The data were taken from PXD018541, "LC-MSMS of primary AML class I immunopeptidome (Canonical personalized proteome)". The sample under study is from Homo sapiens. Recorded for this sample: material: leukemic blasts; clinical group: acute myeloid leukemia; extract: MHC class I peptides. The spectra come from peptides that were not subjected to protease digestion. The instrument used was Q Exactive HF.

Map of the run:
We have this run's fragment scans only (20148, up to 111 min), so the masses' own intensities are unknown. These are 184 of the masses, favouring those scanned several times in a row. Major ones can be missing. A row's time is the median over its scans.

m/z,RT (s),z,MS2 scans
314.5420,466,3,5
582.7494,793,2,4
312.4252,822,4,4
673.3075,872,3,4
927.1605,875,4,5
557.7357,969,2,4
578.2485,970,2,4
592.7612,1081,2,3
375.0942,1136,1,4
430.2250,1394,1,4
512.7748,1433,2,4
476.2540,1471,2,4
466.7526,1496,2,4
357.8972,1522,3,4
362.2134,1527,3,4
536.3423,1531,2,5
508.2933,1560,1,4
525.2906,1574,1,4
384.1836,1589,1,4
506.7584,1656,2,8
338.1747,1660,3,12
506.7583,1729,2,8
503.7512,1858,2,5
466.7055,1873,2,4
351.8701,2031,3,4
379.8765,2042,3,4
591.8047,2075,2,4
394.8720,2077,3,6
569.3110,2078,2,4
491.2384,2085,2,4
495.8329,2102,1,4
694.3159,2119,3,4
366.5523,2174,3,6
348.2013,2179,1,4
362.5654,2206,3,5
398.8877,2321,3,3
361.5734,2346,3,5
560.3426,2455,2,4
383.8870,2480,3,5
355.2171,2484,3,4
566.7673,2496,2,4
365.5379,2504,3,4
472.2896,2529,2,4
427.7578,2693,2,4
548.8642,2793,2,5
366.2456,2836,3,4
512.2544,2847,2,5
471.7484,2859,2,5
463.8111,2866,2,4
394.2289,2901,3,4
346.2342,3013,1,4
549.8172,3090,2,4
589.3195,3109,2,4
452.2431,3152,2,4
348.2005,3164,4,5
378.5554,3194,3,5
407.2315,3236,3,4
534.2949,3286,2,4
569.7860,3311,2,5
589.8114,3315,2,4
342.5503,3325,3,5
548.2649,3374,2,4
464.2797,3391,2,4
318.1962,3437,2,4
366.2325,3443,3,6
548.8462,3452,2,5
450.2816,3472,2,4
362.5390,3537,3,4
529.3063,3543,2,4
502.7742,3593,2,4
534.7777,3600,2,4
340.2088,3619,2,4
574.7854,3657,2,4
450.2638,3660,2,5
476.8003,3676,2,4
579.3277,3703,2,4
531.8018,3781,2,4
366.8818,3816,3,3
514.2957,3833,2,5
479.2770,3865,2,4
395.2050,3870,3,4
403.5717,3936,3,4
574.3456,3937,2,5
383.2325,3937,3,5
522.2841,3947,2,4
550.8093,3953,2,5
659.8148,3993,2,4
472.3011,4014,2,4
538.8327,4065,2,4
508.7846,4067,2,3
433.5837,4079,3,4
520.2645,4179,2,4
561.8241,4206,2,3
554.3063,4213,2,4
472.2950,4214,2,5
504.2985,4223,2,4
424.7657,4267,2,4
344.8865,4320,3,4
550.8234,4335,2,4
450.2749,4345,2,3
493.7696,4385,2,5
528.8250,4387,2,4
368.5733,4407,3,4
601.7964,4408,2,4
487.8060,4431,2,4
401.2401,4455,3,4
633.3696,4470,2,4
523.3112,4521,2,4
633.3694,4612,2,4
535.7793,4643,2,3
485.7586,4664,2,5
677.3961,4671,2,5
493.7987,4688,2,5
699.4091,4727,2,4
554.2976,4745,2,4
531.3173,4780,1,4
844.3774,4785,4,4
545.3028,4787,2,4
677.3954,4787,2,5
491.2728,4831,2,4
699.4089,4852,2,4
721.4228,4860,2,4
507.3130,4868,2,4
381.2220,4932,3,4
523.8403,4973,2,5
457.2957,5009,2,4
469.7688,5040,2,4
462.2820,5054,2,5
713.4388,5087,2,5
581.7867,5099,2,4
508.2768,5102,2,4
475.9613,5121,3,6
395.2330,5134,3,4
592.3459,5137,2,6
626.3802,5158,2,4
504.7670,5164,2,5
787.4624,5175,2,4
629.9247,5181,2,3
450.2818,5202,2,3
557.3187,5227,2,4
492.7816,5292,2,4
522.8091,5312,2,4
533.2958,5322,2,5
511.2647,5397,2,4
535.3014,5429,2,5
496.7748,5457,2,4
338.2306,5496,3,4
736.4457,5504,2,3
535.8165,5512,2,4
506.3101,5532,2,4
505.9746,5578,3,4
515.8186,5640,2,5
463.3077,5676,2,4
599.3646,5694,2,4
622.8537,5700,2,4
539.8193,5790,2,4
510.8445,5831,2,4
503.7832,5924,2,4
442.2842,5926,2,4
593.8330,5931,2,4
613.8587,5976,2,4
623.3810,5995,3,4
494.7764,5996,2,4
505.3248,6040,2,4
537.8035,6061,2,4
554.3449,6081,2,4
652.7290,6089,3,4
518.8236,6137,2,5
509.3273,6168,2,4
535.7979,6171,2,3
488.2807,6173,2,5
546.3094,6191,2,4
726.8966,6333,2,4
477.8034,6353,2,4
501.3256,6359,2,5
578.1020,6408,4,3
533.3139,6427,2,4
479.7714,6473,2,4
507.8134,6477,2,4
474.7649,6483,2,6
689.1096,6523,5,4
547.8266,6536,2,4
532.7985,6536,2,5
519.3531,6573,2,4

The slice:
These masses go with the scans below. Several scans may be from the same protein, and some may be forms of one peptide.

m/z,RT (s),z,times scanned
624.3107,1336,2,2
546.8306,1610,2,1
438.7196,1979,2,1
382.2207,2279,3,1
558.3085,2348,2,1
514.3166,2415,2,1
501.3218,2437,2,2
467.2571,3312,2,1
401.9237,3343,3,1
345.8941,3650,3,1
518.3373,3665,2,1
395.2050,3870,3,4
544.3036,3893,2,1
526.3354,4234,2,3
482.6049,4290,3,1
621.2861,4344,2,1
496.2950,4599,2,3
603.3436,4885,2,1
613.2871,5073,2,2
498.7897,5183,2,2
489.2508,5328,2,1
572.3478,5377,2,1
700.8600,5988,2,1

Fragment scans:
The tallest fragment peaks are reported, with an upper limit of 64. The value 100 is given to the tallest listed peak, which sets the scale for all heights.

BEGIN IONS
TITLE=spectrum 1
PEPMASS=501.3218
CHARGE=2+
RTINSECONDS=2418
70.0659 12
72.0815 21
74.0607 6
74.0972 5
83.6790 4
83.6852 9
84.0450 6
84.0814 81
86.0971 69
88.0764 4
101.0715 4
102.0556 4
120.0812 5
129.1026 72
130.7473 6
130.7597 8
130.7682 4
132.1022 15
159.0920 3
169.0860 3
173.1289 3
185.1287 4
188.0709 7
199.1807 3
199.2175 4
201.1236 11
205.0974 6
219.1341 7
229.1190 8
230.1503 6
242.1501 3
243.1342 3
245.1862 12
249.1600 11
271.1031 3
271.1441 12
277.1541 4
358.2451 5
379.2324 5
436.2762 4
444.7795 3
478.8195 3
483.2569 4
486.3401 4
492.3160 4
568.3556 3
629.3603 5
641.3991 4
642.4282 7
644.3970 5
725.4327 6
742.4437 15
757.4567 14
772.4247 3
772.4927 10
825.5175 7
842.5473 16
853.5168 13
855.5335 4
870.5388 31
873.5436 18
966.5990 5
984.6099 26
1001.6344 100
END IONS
ID: KTKKGVDLL - secure
Source protein: Arf-GAP with SH3 domain, ANK repeat and PH domain-containing protein 1 (ASAP1, Q9ULH1)
Fragment assignments:
* 72.0815 = V immonium
* 74.0607 = T immonium
* 84.0814 = K-17 immonium
* 86.0971 = L/I immonium
* 132.1022 = y_1
* 230.1503 = b_2
* 245.1862 = y_2
* 358.2451 = b_3
* 379.2324 = b_7(2+)
* 486.3401 = b_4
* 492.3160 = precursor-18(2+)
* 642.4282 = b_6
* 644.3970 = y_6
* 757.4567 = b_7
* 772.4927 = y_7
* 842.5473 = a_8
* 853.5168 = b_8-17
* 855.5335 = y_8-18
* 870.5388 = b_8
* 873.5436 = y_8
* 1001.6344 = precursor

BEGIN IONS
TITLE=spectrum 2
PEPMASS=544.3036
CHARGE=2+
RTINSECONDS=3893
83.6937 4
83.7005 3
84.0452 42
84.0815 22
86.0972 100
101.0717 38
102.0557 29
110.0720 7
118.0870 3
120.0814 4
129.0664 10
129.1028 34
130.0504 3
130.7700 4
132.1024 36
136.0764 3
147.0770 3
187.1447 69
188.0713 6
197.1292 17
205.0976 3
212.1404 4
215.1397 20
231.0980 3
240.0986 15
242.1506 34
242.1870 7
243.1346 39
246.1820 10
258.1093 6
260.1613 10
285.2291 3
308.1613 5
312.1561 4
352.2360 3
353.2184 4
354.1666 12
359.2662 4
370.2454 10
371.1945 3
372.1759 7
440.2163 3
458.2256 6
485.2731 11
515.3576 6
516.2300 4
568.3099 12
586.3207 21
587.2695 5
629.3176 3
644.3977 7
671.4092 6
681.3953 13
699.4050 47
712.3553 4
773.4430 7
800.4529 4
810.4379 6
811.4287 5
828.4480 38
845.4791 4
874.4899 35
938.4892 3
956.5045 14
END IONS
ID: KLQDTLEQI - secure
Source protein: Syndetin (VPS50, Q96JG6)
Fragment assignments:
* 84.0452 = E-18 immonium
* 84.0815 = K-17 immonium
* 86.0972 = L/I immonium
* 101.0717 = Q immonium
* 102.0557 = E immonium
* 132.1024 = y_1
* 187.1447 = int TL-28
* 197.1292 = int TL-18
* 215.1397 = int TL
* 240.0986 = int EQ-18
* 242.1506 = y_2-18
* 242.1870 = b_2
* 243.1346 = y_2-17
* 258.1093 = int EQ
* 260.1613 = y_2
* 352.2360 = b_3-18
* 353.2184 = b_3-17
* 370.2454 = b_3
* 371.1945 = y_3-18
* 372.1759 = y_3-17
* 458.2256 = int LQDT
* 485.2731 = b_4
* 568.3099 = b_5-18
* 586.3207 = b_5
* 671.4092 = a_6
* 681.3953 = b_6-18
* 699.4050 = b_6
* 800.4529 = a_7
* 810.4379 = b_7-18
* 811.4287 = b_7-17
* 828.4480 = b_7
* 938.4892 = b_8-18
* 956.5045 = b_8

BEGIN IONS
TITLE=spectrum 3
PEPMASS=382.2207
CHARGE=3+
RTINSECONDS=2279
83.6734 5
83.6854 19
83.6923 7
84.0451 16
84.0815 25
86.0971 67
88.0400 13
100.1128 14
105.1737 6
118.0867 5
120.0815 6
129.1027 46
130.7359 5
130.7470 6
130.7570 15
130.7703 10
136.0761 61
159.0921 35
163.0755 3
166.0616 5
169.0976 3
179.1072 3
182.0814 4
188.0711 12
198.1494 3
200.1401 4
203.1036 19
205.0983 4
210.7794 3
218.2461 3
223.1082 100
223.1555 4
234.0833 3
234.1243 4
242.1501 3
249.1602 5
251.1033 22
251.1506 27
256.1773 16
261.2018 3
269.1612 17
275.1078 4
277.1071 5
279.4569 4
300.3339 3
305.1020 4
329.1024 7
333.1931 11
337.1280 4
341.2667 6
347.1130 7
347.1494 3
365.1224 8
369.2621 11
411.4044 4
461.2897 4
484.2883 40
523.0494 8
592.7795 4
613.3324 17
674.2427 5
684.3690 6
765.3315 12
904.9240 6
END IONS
ID: RVIDEAKKW - secure
Source protein: Golgin subfamily B member 1 (GOLGB1, Q14789)
Fragment assignments:
* 84.0451 = E-18 immonium
* 84.0815 = K-17 immonium
* 86.0971 = L/I immonium
* 88.0400 = D immonium
* 159.0921 = W immonium
* 205.0983 = y_1
* 256.1773 = b_2
* 333.1931 = y_2
* 341.2667 = a_3
* 369.2621 = b_3
* 461.2897 = y_3
* 484.2883 = b_4
* 613.3324 = b_5
* 684.3690 = b_6

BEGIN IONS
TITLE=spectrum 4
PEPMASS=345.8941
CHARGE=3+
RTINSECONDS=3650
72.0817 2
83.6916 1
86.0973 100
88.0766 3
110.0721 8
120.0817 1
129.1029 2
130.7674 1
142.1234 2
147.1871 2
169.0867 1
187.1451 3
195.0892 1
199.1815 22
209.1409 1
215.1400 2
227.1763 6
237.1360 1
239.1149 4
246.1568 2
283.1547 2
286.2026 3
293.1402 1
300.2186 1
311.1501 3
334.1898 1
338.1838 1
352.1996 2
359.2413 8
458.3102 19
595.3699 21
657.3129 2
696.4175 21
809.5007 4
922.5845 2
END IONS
ID: IILTHVIRA - secure
Source protein: Engulfment and cell motility protein 1 (ELMO1, Q92556)
Fragment assignments:
* 72.0817 = V immonium
* 86.0973 = L/I immonium
* 110.0721 = H immonium
* 187.1451 = int LT-28
* 199.1815 = a_2
* 209.1409 = int HV-28
* 215.1400 = int LT
* 227.1763 = b_2
* 237.1360 = int HV
* 239.1149 = int TH
* 246.1568 = y_2
* 334.1898 = int LTH-18
* 338.1838 = int THV
* 352.1996 = int LTH
* 359.2413 = y_3
* 458.3102 = y_4
* 595.3699 = y_5
* 696.4175 = y_6
* 809.5007 = y_7
* 922.5845 = y_8

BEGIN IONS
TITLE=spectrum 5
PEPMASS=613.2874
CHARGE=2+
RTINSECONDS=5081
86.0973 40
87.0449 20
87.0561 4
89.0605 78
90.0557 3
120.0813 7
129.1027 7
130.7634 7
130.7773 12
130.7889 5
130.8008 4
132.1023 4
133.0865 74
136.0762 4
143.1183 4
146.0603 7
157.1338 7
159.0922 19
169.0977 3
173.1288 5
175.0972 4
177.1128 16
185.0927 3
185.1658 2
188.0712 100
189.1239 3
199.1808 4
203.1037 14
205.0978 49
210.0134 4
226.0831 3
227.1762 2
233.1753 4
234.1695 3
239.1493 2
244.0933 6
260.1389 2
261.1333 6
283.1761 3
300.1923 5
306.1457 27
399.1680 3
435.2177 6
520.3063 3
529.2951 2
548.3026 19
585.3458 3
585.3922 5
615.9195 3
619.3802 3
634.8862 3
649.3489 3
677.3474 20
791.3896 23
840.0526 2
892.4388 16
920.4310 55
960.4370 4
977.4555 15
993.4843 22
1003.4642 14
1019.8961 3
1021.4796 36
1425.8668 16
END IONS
ID: RMFLENETW - secure
Source protein: Syndetin (VPS50, Q96JG6)
Fragment assignments:
* 86.0973 = L/I immonium
* 87.0561 = N immonium
* 120.0813 = F immonium
* 159.0922 = W immonium
* 205.0978 = y_1
* 306.1457 = y_2
* 435.2177 = b_3
* 520.3063 = a_4
* 548.3026 = b_4
* 649.3489 = a_5
* 677.3474 = b_5
* 791.3896 = b_6
* 892.4388 = a_7
* 920.4310 = b_7
* 993.4843 = a_8
* 1003.4642 = b_8-18
* 1021.4796 = b_8

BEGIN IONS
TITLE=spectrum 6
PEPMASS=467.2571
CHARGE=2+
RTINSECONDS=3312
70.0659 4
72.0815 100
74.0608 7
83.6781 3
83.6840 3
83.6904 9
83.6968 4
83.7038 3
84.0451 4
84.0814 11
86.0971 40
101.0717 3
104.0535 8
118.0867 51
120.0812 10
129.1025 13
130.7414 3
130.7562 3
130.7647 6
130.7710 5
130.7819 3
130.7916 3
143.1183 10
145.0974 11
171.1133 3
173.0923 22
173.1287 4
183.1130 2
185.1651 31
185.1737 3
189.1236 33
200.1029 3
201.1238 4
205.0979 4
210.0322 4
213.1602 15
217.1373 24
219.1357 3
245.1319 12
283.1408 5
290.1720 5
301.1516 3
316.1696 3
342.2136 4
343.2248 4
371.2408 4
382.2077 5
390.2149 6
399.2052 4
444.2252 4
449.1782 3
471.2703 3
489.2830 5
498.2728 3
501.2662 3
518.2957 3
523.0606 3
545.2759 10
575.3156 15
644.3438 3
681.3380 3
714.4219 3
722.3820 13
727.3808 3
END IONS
ID: MIAQTVTAV - secure
Source protein: ADP/ATP translocase 2 (SLC25A5, P05141) (or a close relative)
Fragment assignments:
* 72.0815 = V immonium
* 74.0608 = T immonium
* 84.0451 = Q-17 immonium
* 86.0971 = L/I immonium
* 101.0717 = Q immonium
* 104.0535 = M immonium
* 118.0867 = y_1
* 145.0974 = int TA-28
* 171.1133 = y_2-18
* 173.0923 = int TA
* 173.1287 = int TV-28
* 183.1130 = int TV-18
* 189.1236 = y_2
* 200.1029 = int AQ
* 201.1238 = int TV
* 217.1373 = a_2
* 245.1319 = b_2
* 283.1408 = int AQT-18
* 290.1720 = y_3
* 301.1516 = int AQT
* 316.1696 = b_3
* 444.2252 = b_4
* 545.2759 = b_5
* 644.3438 = b_6
* 727.3808 = b_7-18

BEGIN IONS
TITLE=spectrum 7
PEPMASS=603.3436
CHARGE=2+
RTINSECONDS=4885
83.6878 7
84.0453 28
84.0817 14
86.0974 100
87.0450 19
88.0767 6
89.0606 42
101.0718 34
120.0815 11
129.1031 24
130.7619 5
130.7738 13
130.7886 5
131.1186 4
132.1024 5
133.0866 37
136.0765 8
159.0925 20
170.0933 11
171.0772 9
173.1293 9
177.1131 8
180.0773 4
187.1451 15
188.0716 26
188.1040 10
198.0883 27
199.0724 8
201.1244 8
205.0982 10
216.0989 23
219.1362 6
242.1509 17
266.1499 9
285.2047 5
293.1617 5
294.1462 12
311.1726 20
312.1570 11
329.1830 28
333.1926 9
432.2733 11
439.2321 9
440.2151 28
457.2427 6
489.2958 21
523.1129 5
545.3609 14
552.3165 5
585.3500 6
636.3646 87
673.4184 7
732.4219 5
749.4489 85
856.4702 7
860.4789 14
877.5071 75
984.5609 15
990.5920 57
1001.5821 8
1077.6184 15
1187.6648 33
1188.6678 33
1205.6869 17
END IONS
ID: QSLQIFRKW - secure
Source protein: Integrator complex subunit 11 (INTS11, Q5TA45)
Fragment assignments:
* 84.0453 = Q-17 immonium
* 84.0817 = K-17 immonium
* 86.0974 = L/I immonium
* 101.0718 = a_1
* 120.0815 = F immonium
* 159.0925 = W immonium
* 173.1293 = int SL-28
* 188.1040 = a_2
* 198.0883 = b_2-18
* 199.0724 = b_2-17
* 201.1244 = int SL
* 205.0982 = y_1
* 216.0989 = b_2
* 242.1509 = int LQ
* 285.2047 = int RK
* 311.1726 = b_3-18
* 312.1570 = b_3-17
* 329.1830 = b_3
* 333.1926 = y_2
* 432.2733 = int FRK
* 439.2321 = b_4-18
* 440.2151 = b_4-17
* 457.2427 = b_4
* 489.2958 = y_3
* 545.3609 = int IFRK
* 552.3165 = b_5-18
* 636.3646 = y_4
* 732.4219 = y_5-17
* 749.4489 = y_5
* 856.4702 = b_7-17
* 860.4789 = y_6-17
* 877.5071 = y_6
* 984.5609 = b_8-17
* 990.5920 = y_7
* 1077.6184 = y_8
* 1205.6869 = precursor

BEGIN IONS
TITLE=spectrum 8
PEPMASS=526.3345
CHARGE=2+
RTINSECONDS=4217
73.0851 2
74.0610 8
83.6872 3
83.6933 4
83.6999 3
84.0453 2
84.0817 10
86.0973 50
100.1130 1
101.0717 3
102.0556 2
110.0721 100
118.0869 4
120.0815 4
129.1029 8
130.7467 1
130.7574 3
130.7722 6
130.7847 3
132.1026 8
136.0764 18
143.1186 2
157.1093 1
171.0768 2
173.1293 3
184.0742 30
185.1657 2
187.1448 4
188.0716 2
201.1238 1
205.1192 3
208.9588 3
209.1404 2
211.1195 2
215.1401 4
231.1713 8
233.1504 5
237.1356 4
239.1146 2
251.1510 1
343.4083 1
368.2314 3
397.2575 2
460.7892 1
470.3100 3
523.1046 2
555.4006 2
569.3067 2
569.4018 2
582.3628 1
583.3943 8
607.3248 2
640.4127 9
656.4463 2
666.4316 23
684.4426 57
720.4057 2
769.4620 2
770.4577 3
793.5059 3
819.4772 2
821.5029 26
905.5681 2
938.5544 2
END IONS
ID: RSIILTHVI - secure
Source protein: Engulfment and cell motility protein 1 (ELMO1, Q92556)
Fragment assignments:
* 74.0610 = T immonium
* 86.0973 = L/I immonium
* 110.0721 = H immonium
* 132.1026 = y_1
* 173.1293 = int SI-28
* 187.1448 = int LT-28
* 201.1238 = int SI
* 209.1404 = int HV-28
* 211.1195 = int TH-28
* 215.1401 = int LT
* 231.1713 = y_2
* 237.1356 = int HV
* 239.1146 = int TH
* 368.2314 = y_3
* 460.7892 = b_8(2+)
* 470.3100 = b_4
* 555.4006 = a_5
* 582.3628 = y_5
* 583.3943 = b_5
* 656.4463 = a_6
* 666.4316 = b_6-18
* 684.4426 = b_6
* 793.5059 = a_7
* 821.5029 = b_7

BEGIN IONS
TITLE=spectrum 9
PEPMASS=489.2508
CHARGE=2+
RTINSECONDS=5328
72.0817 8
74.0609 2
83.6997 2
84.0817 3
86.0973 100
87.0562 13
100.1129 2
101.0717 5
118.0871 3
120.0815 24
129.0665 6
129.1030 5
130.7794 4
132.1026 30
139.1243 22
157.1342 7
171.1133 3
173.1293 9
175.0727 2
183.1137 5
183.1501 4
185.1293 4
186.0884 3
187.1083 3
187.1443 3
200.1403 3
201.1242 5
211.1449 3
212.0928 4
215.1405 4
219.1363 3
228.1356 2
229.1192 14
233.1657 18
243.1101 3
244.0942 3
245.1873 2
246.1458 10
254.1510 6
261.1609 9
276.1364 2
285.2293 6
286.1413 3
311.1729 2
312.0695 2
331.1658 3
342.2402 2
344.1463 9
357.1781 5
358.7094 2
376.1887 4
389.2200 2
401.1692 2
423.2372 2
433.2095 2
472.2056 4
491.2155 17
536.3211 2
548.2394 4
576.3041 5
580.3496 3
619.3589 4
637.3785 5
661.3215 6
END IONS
ID: FLDDIGANL - secure
Source protein: Bifunctional epoxide hydrolase 2 (EPHX2, P34913)
Fragment assignments:
* 86.0973 = L/I immonium
* 87.0562 = N immonium
* 101.0717 = int GA-28
* 120.0815 = F immonium
* 129.0665 = int GA
* 132.1026 = y_1
* 171.1133 = int IG
* 186.0884 = int AN
* 228.1356 = y_2-18
* 229.1192 = y_2-17
* 233.1657 = a_2
* 243.1101 = int GAN
* 246.1458 = y_2
* 261.1609 = b_2
* 286.1413 = int DIG
* 344.1463 = int LDD
* 357.1781 = y_4-17
* 376.1887 = b_3
* 401.1692 = int DDIG
* 491.2155 = b_4
* 661.3215 = b_6

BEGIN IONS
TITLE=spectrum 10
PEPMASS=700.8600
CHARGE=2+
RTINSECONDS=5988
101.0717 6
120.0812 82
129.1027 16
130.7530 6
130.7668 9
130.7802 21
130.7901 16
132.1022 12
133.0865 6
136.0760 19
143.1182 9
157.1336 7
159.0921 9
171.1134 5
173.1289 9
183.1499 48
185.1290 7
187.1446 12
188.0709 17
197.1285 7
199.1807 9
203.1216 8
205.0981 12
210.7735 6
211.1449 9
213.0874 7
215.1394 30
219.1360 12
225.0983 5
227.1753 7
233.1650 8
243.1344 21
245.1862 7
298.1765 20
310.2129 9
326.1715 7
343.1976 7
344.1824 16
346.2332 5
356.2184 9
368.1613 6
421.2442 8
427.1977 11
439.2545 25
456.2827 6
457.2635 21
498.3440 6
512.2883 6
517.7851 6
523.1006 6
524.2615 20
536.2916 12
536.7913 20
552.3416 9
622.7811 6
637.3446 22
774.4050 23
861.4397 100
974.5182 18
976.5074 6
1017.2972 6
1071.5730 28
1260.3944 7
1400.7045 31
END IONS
ID: (pyro)-QAFPISHIRYW - secure
Source protein: Gap junction alpha-4 protein (GJA4, P35212) (or a close relative)
Fragment assignments:
* 101.0717 = Q immonium
* 120.0812 = F immonium
* 136.0760 = Y immonium
* 159.0921 = W immonium
* 205.0981 = y_1
* 298.1765 = int PIS
* 368.1613 = y_2
* 427.1977 = b_4
* 524.2615 = y_3
* 536.2916 = y_8(2+)
* 637.3446 = y_4
* 774.4050 = y_5
* 861.4397 = y_6
* 974.5182 = y_7
* 1071.5730 = y_8
* 1400.7045 = precursor

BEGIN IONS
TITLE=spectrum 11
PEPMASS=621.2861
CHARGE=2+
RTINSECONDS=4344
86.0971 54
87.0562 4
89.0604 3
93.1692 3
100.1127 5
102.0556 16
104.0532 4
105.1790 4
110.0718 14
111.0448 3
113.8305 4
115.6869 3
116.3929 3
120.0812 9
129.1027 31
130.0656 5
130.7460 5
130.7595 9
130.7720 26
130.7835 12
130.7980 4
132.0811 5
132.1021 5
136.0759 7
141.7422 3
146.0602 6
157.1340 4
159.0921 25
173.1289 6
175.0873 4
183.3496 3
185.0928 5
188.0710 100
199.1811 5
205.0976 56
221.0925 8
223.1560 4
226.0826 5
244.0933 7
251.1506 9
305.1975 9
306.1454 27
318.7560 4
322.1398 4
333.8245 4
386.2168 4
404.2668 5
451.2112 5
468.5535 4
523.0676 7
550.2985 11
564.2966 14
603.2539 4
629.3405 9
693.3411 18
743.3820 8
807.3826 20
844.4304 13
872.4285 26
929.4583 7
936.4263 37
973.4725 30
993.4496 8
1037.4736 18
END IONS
Against scan 5, the neutral mass is about 16.00 Da heavier. Recurring here: scan 5's y_1 and y_2. Shifted by that mass: that scan's b_3 to 451.2112, b_4 to 564.2966, b_5 to 693.3411, b_6 to 807.3826, b_7 to 936.4263.
ID: RM(ox)FLENETW - secure
Source protein: Syndetin (VPS50, Q96JG6)
Fragment assignments:
* 86.0971 = L/I immonium
* 87.0562 = N immonium
* 102.0556 = E immonium
* 104.0532 = M immonium
* 120.0812 = F immonium
* 159.0921 = W immonium
* 205.0976 = y_1
* 306.1454 = y_2
* 451.2112 = b_3
* 564.2966 = b_4
* 629.3405 = b_5-64
* 693.3411 = b_5
* 743.3820 = b_6-64
* 807.3826 = b_6
* 872.4285 = b_7-64
* 936.4263 = b_7
* 973.4725 = b_8-64
* 1037.4736 = b_8

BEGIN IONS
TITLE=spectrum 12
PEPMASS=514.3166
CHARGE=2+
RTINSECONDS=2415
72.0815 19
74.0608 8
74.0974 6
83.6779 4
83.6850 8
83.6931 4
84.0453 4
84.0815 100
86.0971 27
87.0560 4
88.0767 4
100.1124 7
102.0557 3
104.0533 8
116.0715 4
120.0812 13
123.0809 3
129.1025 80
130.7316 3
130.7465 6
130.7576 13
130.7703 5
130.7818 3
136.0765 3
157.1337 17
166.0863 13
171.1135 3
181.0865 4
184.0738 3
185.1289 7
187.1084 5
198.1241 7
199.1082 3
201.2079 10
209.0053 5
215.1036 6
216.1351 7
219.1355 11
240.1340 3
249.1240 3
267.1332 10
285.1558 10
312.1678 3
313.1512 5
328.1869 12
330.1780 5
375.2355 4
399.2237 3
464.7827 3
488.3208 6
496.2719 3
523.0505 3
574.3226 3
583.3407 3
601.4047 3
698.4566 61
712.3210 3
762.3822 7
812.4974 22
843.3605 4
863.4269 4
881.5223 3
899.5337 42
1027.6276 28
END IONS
ID: KSNPIIRTV - secure
Source protein: NADH-cytochrome b5 reductase 3 (CYB5R3, P00387)
Fragment assignments:
* 72.0815 = V immonium
* 74.0608 = T immonium
* 84.0815 = K-17 immonium
* 86.0971 = L/I immonium
* 87.0560 = N immonium
* 198.1241 = b_2-18
* 199.1082 = b_2-17
* 216.1351 = b_2
* 219.1355 = y_2
* 312.1678 = b_3-18
* 313.1512 = b_3-17
* 330.1780 = b_3
* 375.2355 = y_3
* 488.3208 = y_4
* 601.4047 = y_5
* 698.4566 = y_6
* 812.4974 = y_7
* 881.5223 = y_8-18
* 899.5337 = y_8
* 1027.6276 = precursor

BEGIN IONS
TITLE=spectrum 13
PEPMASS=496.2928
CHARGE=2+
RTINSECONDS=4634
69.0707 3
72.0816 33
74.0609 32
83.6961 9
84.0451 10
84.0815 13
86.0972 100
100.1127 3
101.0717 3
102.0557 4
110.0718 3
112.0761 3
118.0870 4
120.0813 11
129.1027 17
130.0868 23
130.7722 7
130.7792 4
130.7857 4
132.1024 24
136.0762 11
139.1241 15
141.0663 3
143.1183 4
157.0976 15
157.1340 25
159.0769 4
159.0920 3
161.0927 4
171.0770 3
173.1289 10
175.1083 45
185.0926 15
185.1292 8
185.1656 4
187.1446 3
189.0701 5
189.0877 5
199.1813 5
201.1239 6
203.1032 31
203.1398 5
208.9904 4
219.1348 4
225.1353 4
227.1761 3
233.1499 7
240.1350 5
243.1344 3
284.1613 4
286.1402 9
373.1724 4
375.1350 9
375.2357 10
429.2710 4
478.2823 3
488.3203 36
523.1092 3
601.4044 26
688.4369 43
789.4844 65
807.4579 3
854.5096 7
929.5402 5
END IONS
ID: TTTSLLRSL - secure
Source protein: HEAT repeat-containing protein 5B (HEATR5B, Q9P2D3)
Fragment assignments:
* 74.0609 = a_1
* 86.0972 = L/I immonium
* 132.1024 = y_1
* 161.0927 = int TS-28
* 171.0770 = int TS-18
* 175.1083 = a_2
* 185.0926 = b_2-18
* 189.0877 = int TS
* 199.1813 = int LL-28
* 201.1239 = y_2-18
* 203.1032 = b_2
* 219.1348 = y_2
* 227.1761 = int LL
* 286.1402 = b_3-18
* 373.1724 = b_4-18
* 375.2357 = y_3
* 488.3203 = y_4
* 601.4044 = y_5
* 688.4369 = y_6
* 789.4844 = y_7

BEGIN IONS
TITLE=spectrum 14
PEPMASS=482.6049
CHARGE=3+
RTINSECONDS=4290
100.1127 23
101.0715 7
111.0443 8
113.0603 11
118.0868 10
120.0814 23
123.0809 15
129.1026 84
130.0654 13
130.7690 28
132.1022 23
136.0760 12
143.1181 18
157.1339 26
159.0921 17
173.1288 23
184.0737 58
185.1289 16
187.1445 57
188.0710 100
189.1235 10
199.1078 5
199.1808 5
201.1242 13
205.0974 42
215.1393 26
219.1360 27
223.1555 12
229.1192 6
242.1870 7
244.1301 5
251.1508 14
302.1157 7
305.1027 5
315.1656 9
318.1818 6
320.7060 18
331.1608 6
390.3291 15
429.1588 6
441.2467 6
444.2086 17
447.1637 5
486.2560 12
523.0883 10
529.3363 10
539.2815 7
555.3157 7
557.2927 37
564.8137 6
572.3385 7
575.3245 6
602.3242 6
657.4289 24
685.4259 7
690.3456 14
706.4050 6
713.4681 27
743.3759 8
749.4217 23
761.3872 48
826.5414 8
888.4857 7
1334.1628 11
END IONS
ID: KSKDLLADKELW - secure
Source protein: Unconventional prefoldin RPB5 interactor 1 (URI1, O94763)
Fragment assignments:
* 159.0921 = W immonium
* 199.1078 = b_2-17
* 205.0974 = y_1
* 318.1818 = y_2
* 441.2467 = b_4-18
* 555.3157 = b_5-17
* 564.8137 = b_10(2+)
* 572.3385 = b_5
* 575.3245 = y_4
* 657.4289 = a_6
* 685.4259 = b_6
* 690.3456 = y_5
* 743.3759 = y_6-18
* 761.3872 = y_6

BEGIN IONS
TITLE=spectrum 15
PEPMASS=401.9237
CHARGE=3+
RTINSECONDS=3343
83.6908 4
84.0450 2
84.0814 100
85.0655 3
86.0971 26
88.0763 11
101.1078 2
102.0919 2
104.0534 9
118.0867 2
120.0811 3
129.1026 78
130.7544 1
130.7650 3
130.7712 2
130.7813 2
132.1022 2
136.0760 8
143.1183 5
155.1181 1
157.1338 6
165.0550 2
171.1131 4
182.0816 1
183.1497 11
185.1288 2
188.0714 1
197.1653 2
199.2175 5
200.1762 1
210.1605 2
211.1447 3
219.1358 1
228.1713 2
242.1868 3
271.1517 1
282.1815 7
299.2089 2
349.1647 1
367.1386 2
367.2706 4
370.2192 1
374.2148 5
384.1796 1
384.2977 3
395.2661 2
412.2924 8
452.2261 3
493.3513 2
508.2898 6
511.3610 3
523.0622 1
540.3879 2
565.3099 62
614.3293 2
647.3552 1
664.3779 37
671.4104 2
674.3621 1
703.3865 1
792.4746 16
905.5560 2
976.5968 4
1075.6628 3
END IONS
ID: KVAIKVGGRYL - secure
Source protein: Fascin (FSCN1, Q16658)
Fragment assignments:
* 84.0814 = K-17 immonium
* 86.0971 = L/I immonium
* 101.1078 = a_1
* 132.1022 = y_1
* 136.0760 = Y immonium
* 200.1762 = a_2
* 210.1605 = b_2-18
* 211.1447 = b_2-17
* 228.1713 = b_2
* 271.1517 = int GGR
* 282.1815 = b_3-17
* 299.2089 = b_3
* 370.2192 = int VGGR
* 384.2977 = a_4
* 395.2661 = b_4-17
* 412.2924 = b_4
* 508.2898 = y_4
* 540.3879 = b_5
* 565.3099 = y_5
* 647.3552 = y_6-17
* 664.3779 = y_6
* 792.4746 = y_7
* 905.5560 = y_8
* 976.5968 = y_9
* 1075.6628 = y_10

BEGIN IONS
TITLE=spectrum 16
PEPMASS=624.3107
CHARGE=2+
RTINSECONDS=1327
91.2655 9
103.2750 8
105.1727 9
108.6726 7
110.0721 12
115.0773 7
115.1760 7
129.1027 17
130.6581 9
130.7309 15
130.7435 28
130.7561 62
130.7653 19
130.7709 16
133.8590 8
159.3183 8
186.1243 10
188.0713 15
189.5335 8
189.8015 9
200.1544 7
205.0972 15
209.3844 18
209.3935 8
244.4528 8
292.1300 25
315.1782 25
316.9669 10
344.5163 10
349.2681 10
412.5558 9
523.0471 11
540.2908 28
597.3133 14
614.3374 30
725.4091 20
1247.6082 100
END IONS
ID: RSAPQGKGSSSW - secure
Source protein: ETS-related transcription factor Elf-4 (ELF4, Q99607)
Fragment assignments:
* 205.0972 = y_1
* 292.1300 = y_2
* 315.1782 = b_3
* 540.2908 = b_5
* 597.3133 = b_6
* 725.4091 = b_7

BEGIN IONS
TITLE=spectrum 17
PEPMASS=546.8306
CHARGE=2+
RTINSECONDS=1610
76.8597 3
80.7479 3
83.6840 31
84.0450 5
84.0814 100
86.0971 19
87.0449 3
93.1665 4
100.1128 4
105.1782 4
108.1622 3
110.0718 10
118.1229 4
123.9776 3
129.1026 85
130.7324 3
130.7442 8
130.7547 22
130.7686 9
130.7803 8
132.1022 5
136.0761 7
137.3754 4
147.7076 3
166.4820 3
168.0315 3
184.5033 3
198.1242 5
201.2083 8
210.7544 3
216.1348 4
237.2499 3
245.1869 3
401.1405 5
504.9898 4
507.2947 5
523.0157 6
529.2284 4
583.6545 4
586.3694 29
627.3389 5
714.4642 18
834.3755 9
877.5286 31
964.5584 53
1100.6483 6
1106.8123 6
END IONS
ID: KSYKGRQII - secure
Source protein: Structural maintenance of chromosomes protein 1A (SMC1A, Q14683)
Fragment assignments:
* 84.0450 = Q-17 immonium
* 84.0814 = K-17 immonium
* 86.0971 = L/I immonium
* 132.1022 = y_1
* 136.0761 = Y immonium
* 198.1242 = b_2-18
* 216.1348 = b_2
* 245.1869 = y_2
* 507.2947 = b_4
* 586.3694 = y_5
* 714.4642 = y_6
* 877.5286 = y_7
* 964.5584 = y_8

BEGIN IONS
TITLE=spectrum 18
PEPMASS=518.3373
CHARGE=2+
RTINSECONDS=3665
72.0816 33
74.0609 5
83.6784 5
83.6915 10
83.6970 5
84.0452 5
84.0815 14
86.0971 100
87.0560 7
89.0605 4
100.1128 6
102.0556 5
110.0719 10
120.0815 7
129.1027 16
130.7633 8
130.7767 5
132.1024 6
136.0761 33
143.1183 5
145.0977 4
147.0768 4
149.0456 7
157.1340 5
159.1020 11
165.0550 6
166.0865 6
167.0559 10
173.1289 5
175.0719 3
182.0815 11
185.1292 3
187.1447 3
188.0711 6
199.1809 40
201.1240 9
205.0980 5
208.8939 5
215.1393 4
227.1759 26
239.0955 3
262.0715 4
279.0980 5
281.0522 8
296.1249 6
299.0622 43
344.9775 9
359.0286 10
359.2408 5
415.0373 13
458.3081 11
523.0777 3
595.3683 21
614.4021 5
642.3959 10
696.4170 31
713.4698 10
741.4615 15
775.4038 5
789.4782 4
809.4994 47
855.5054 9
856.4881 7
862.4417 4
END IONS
The same neutral mass as scan 4, at another charge and at about the same time. Recurring here: that scan's b_2, y_3, y_4, y_5, y_6 and y_7.
ID: IILTHVIRA - secure
Source protein: Engulfment and cell motility protein 1 (ELMO1, Q92556)
Fragment assignments:
* 72.0816 = V immonium
* 74.0609 = T immonium
* 86.0971 = L/I immonium
* 110.0719 = H immonium
* 187.1447 = int LT-28
* 199.1809 = a_2
* 215.1393 = int LT
* 227.1759 = b_2
* 359.2408 = y_3
* 458.3081 = y_4
* 595.3683 = y_5
* 696.4170 = y_6
* 809.4994 = y_7

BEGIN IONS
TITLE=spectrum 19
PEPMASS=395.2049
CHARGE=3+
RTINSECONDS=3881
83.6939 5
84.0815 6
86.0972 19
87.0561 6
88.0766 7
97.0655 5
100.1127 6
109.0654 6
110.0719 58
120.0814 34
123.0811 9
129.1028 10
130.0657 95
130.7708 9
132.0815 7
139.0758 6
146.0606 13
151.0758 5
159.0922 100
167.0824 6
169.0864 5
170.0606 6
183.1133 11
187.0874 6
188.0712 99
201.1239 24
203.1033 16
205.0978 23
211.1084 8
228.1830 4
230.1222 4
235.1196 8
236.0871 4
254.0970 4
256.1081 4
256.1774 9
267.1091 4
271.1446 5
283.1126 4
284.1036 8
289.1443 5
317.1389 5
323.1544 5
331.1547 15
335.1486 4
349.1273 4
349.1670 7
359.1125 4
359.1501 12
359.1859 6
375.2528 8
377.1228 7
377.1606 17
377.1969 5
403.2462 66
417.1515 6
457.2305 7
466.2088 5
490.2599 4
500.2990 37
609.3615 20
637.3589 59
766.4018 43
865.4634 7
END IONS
ID: RVFPHEVNW - secure
Source protein: General transcription factor 3C polypeptide 1 (GTF3C1, Q12789)
Fragment assignments:
* 87.0561 = N immonium
* 110.0719 = H immonium
* 120.0814 = F immonium
* 159.0922 = W immonium
* 187.0874 = y_1-18
* 205.0978 = y_1
* 228.1830 = a_2
* 235.1196 = int PH
* 256.1774 = b_2
* 267.1091 = int HE
* 375.2528 = a_3
* 403.2462 = b_3
* 490.2599 = b_8(2+)
* 500.2990 = b_4
* 609.3615 = a_5
* 637.3589 = b_5
* 766.4018 = b_6
* 865.4634 = b_7

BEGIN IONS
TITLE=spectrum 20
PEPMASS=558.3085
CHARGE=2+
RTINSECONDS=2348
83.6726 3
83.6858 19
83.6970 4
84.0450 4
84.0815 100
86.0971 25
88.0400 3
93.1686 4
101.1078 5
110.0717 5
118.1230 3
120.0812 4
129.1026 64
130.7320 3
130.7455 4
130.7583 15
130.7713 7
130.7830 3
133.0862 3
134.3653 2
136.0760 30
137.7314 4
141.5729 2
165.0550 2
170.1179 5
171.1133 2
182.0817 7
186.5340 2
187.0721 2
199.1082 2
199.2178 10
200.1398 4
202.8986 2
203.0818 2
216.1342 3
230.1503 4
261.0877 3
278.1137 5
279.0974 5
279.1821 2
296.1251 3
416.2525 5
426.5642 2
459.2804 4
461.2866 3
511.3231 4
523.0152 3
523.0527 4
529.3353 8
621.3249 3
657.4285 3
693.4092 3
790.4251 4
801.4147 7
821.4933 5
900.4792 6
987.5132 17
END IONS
ID: KSVTKIYNY - secure
Source protein: Transaldolase (TALDO1, P37837)
Fragment assignments:
* 84.0815 = K-17 immonium
* 86.0971 = L/I immonium
* 101.1078 = a_1
* 136.0760 = Y immonium
* 182.0817 = y_1
* 199.1082 = b_2-17
* 216.1342 = b_2
* 278.1137 = y_2-18
* 279.0974 = y_2-17
* 296.1251 = y_2
* 416.2525 = b_4
* 657.4285 = b_6
* 801.4147 = y_6
* 900.4792 = y_7
* 987.5132 = y_8

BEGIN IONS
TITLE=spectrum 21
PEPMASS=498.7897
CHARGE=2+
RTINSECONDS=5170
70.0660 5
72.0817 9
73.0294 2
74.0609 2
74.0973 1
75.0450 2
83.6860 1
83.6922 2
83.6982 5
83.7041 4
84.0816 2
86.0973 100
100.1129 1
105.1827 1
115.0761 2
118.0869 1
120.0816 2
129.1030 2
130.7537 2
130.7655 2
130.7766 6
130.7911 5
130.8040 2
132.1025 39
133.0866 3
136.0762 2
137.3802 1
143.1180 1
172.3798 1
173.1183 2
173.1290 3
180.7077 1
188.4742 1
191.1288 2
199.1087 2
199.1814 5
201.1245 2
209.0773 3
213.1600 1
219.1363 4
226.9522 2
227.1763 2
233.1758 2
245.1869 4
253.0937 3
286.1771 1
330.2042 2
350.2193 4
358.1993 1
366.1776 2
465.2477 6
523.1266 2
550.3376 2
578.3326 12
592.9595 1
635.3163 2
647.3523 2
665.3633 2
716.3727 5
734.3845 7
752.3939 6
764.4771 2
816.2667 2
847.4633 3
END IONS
ID: VLHDISSLL - secure
Source protein: Renin receptor (ATP6AP2, O75787)
Fragment assignments:
* 72.0817 = V immonium
* 86.0973 = L/I immonium
* 132.1025 = y_1
* 173.1290 = int IS-28
* 201.1245 = int IS
* 213.1600 = b_2
* 227.1763 = y_2-18
* 245.1869 = y_2
* 253.0937 = int HD
* 350.2193 = b_3
* 366.1776 = int LHD
* 465.2477 = b_4
* 550.3376 = a_5
* 578.3326 = b_5
* 665.3633 = b_6
* 734.3845 = b_7-18
* 752.3939 = b_7
* 847.4633 = b_8-18

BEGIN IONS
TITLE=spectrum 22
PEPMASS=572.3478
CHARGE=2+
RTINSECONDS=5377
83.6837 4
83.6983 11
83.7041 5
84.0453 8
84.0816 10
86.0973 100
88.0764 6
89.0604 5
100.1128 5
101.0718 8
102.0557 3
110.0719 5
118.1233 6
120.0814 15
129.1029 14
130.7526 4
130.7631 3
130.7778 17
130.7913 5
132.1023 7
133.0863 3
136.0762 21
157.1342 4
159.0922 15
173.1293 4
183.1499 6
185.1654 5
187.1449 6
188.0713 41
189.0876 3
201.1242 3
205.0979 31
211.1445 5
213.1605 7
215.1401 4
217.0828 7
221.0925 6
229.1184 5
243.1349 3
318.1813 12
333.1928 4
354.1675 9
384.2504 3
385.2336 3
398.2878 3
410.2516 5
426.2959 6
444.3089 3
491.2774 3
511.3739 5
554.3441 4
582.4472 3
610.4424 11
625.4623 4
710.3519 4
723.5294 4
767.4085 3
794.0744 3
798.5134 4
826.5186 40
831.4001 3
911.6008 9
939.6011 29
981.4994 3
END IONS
ID: RLKLVSELW - secure
Source protein: Histidine--tRNA ligase, cytoplasmic (HARS1, P12081)
Fragment assignments:
* 84.0453 = E-18 immonium
* 84.0816 = K-17 immonium
* 86.0973 = L/I immonium
* 102.0557 = E immonium
* 159.0922 = W immonium
* 185.1654 = int LV-28
* 189.0876 = int SE-28
* 205.0979 = y_1
* 213.1605 = int LV
* 215.1401 = int EL-28
* 217.0828 = int SE
* 243.1349 = int EL
* 318.1813 = y_2
* 398.2878 = b_3
* 511.3739 = b_4
* 582.4472 = a_5
* 610.4424 = b_5
* 826.5186 = b_7
* 911.6008 = a_8
* 939.6011 = b_8

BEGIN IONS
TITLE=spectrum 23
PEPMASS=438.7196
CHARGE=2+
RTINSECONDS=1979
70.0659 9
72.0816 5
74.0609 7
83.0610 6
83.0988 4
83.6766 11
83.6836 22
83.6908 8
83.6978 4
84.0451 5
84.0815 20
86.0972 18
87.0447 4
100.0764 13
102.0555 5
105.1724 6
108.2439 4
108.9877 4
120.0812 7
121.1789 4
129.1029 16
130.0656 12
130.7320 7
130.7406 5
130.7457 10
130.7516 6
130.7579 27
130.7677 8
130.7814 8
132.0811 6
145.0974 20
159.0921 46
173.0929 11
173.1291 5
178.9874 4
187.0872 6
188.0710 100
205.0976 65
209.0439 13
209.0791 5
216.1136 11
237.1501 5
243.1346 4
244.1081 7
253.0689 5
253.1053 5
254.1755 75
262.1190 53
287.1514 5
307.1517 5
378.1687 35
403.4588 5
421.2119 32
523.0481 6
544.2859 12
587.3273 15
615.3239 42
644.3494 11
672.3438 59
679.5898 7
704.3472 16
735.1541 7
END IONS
ID: ATSRGAAGW - secure
Source protein: Peroxynitrite isomerase THAP4 (THAP4, Q8WY91)
Fragment assignments:
* 74.0609 = T immonium
* 145.0974 = a_2
* 159.0921 = W immonium
* 173.0929 = b_2
* 187.0872 = y_1-18
* 205.0976 = y_1
* 244.1081 = y_2-18
* 262.1190 = y_2
* 544.2859 = b_6
* 587.3273 = a_7
* 615.3239 = b_7
* 644.3494 = a_8
* 672.3438 = b_8
* 704.3472 = y_7

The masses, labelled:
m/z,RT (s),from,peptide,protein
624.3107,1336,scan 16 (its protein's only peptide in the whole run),RSAPQGKGSSSW,ELF4 (rests on one peptide)
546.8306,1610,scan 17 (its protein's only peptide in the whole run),KSYKGRQII,SMC1A (rests on one peptide)
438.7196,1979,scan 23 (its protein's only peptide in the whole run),ATSRGAAGW,THAP4 (rests on one peptide)
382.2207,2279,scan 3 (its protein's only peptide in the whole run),RVIDEAKKW,GOLGB1 (rests on one peptide)
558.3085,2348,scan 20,KSVTKIYNY,TALDO1
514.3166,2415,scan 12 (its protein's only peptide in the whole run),KSNPIIRTV,CYB5R3 (rests on one peptide)
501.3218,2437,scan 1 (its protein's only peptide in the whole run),KTKKGVDLL,ASAP1 (rests on one peptide)
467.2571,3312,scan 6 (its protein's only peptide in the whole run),MIAQTVTAV,SLC25A5 (or a close relative) (rests on one peptide)
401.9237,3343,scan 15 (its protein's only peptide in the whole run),KVAIKVGGRYL,FSCN1 (rests on one peptide)
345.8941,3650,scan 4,IILTHVIRA,ELMO1
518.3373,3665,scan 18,IILTHVIRA,ELMO1
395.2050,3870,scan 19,RVFPHEVNW,GTF3C1
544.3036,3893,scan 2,KLQDTLEQI,VPS50
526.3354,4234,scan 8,RSIILTHVI,ELMO1
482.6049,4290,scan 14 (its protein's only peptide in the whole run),KSKDLLADKELW,URI1 (rests on one peptide)
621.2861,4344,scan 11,RM(ox)FLENETW,VPS50
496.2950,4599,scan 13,TTTSLLRSL,HEATR5B
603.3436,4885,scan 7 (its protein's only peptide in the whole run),QSLQIFRKW,INTS11 (rests on one peptide)
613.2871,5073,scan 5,RMFLENETW,VPS50
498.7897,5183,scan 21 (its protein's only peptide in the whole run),VLHDISSLL,ATP6AP2 (rests on one peptide)
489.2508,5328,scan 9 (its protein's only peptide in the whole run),FLDDIGANL,EPHX2 (rests on one peptide)
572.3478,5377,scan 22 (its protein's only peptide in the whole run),RLKLVSELW,HARS1 (rests on one peptide)
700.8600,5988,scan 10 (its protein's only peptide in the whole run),(pyro)-QAFPISHIRYW,GJA4 (or a close relative) (rests on one peptide)

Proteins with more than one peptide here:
- Scans 2, 5 and 11: 2 peptides of Syndetin (VPS50, Q96JG6). These scans cover residues 225-233 and 461-469 of its 964 residues.
- Scans 4, 8 and 18: 2 peptides of Engulfment and cell motility protein 1 (ELMO1, Q92556). These scans cover residues 272-282 of its 727 residues.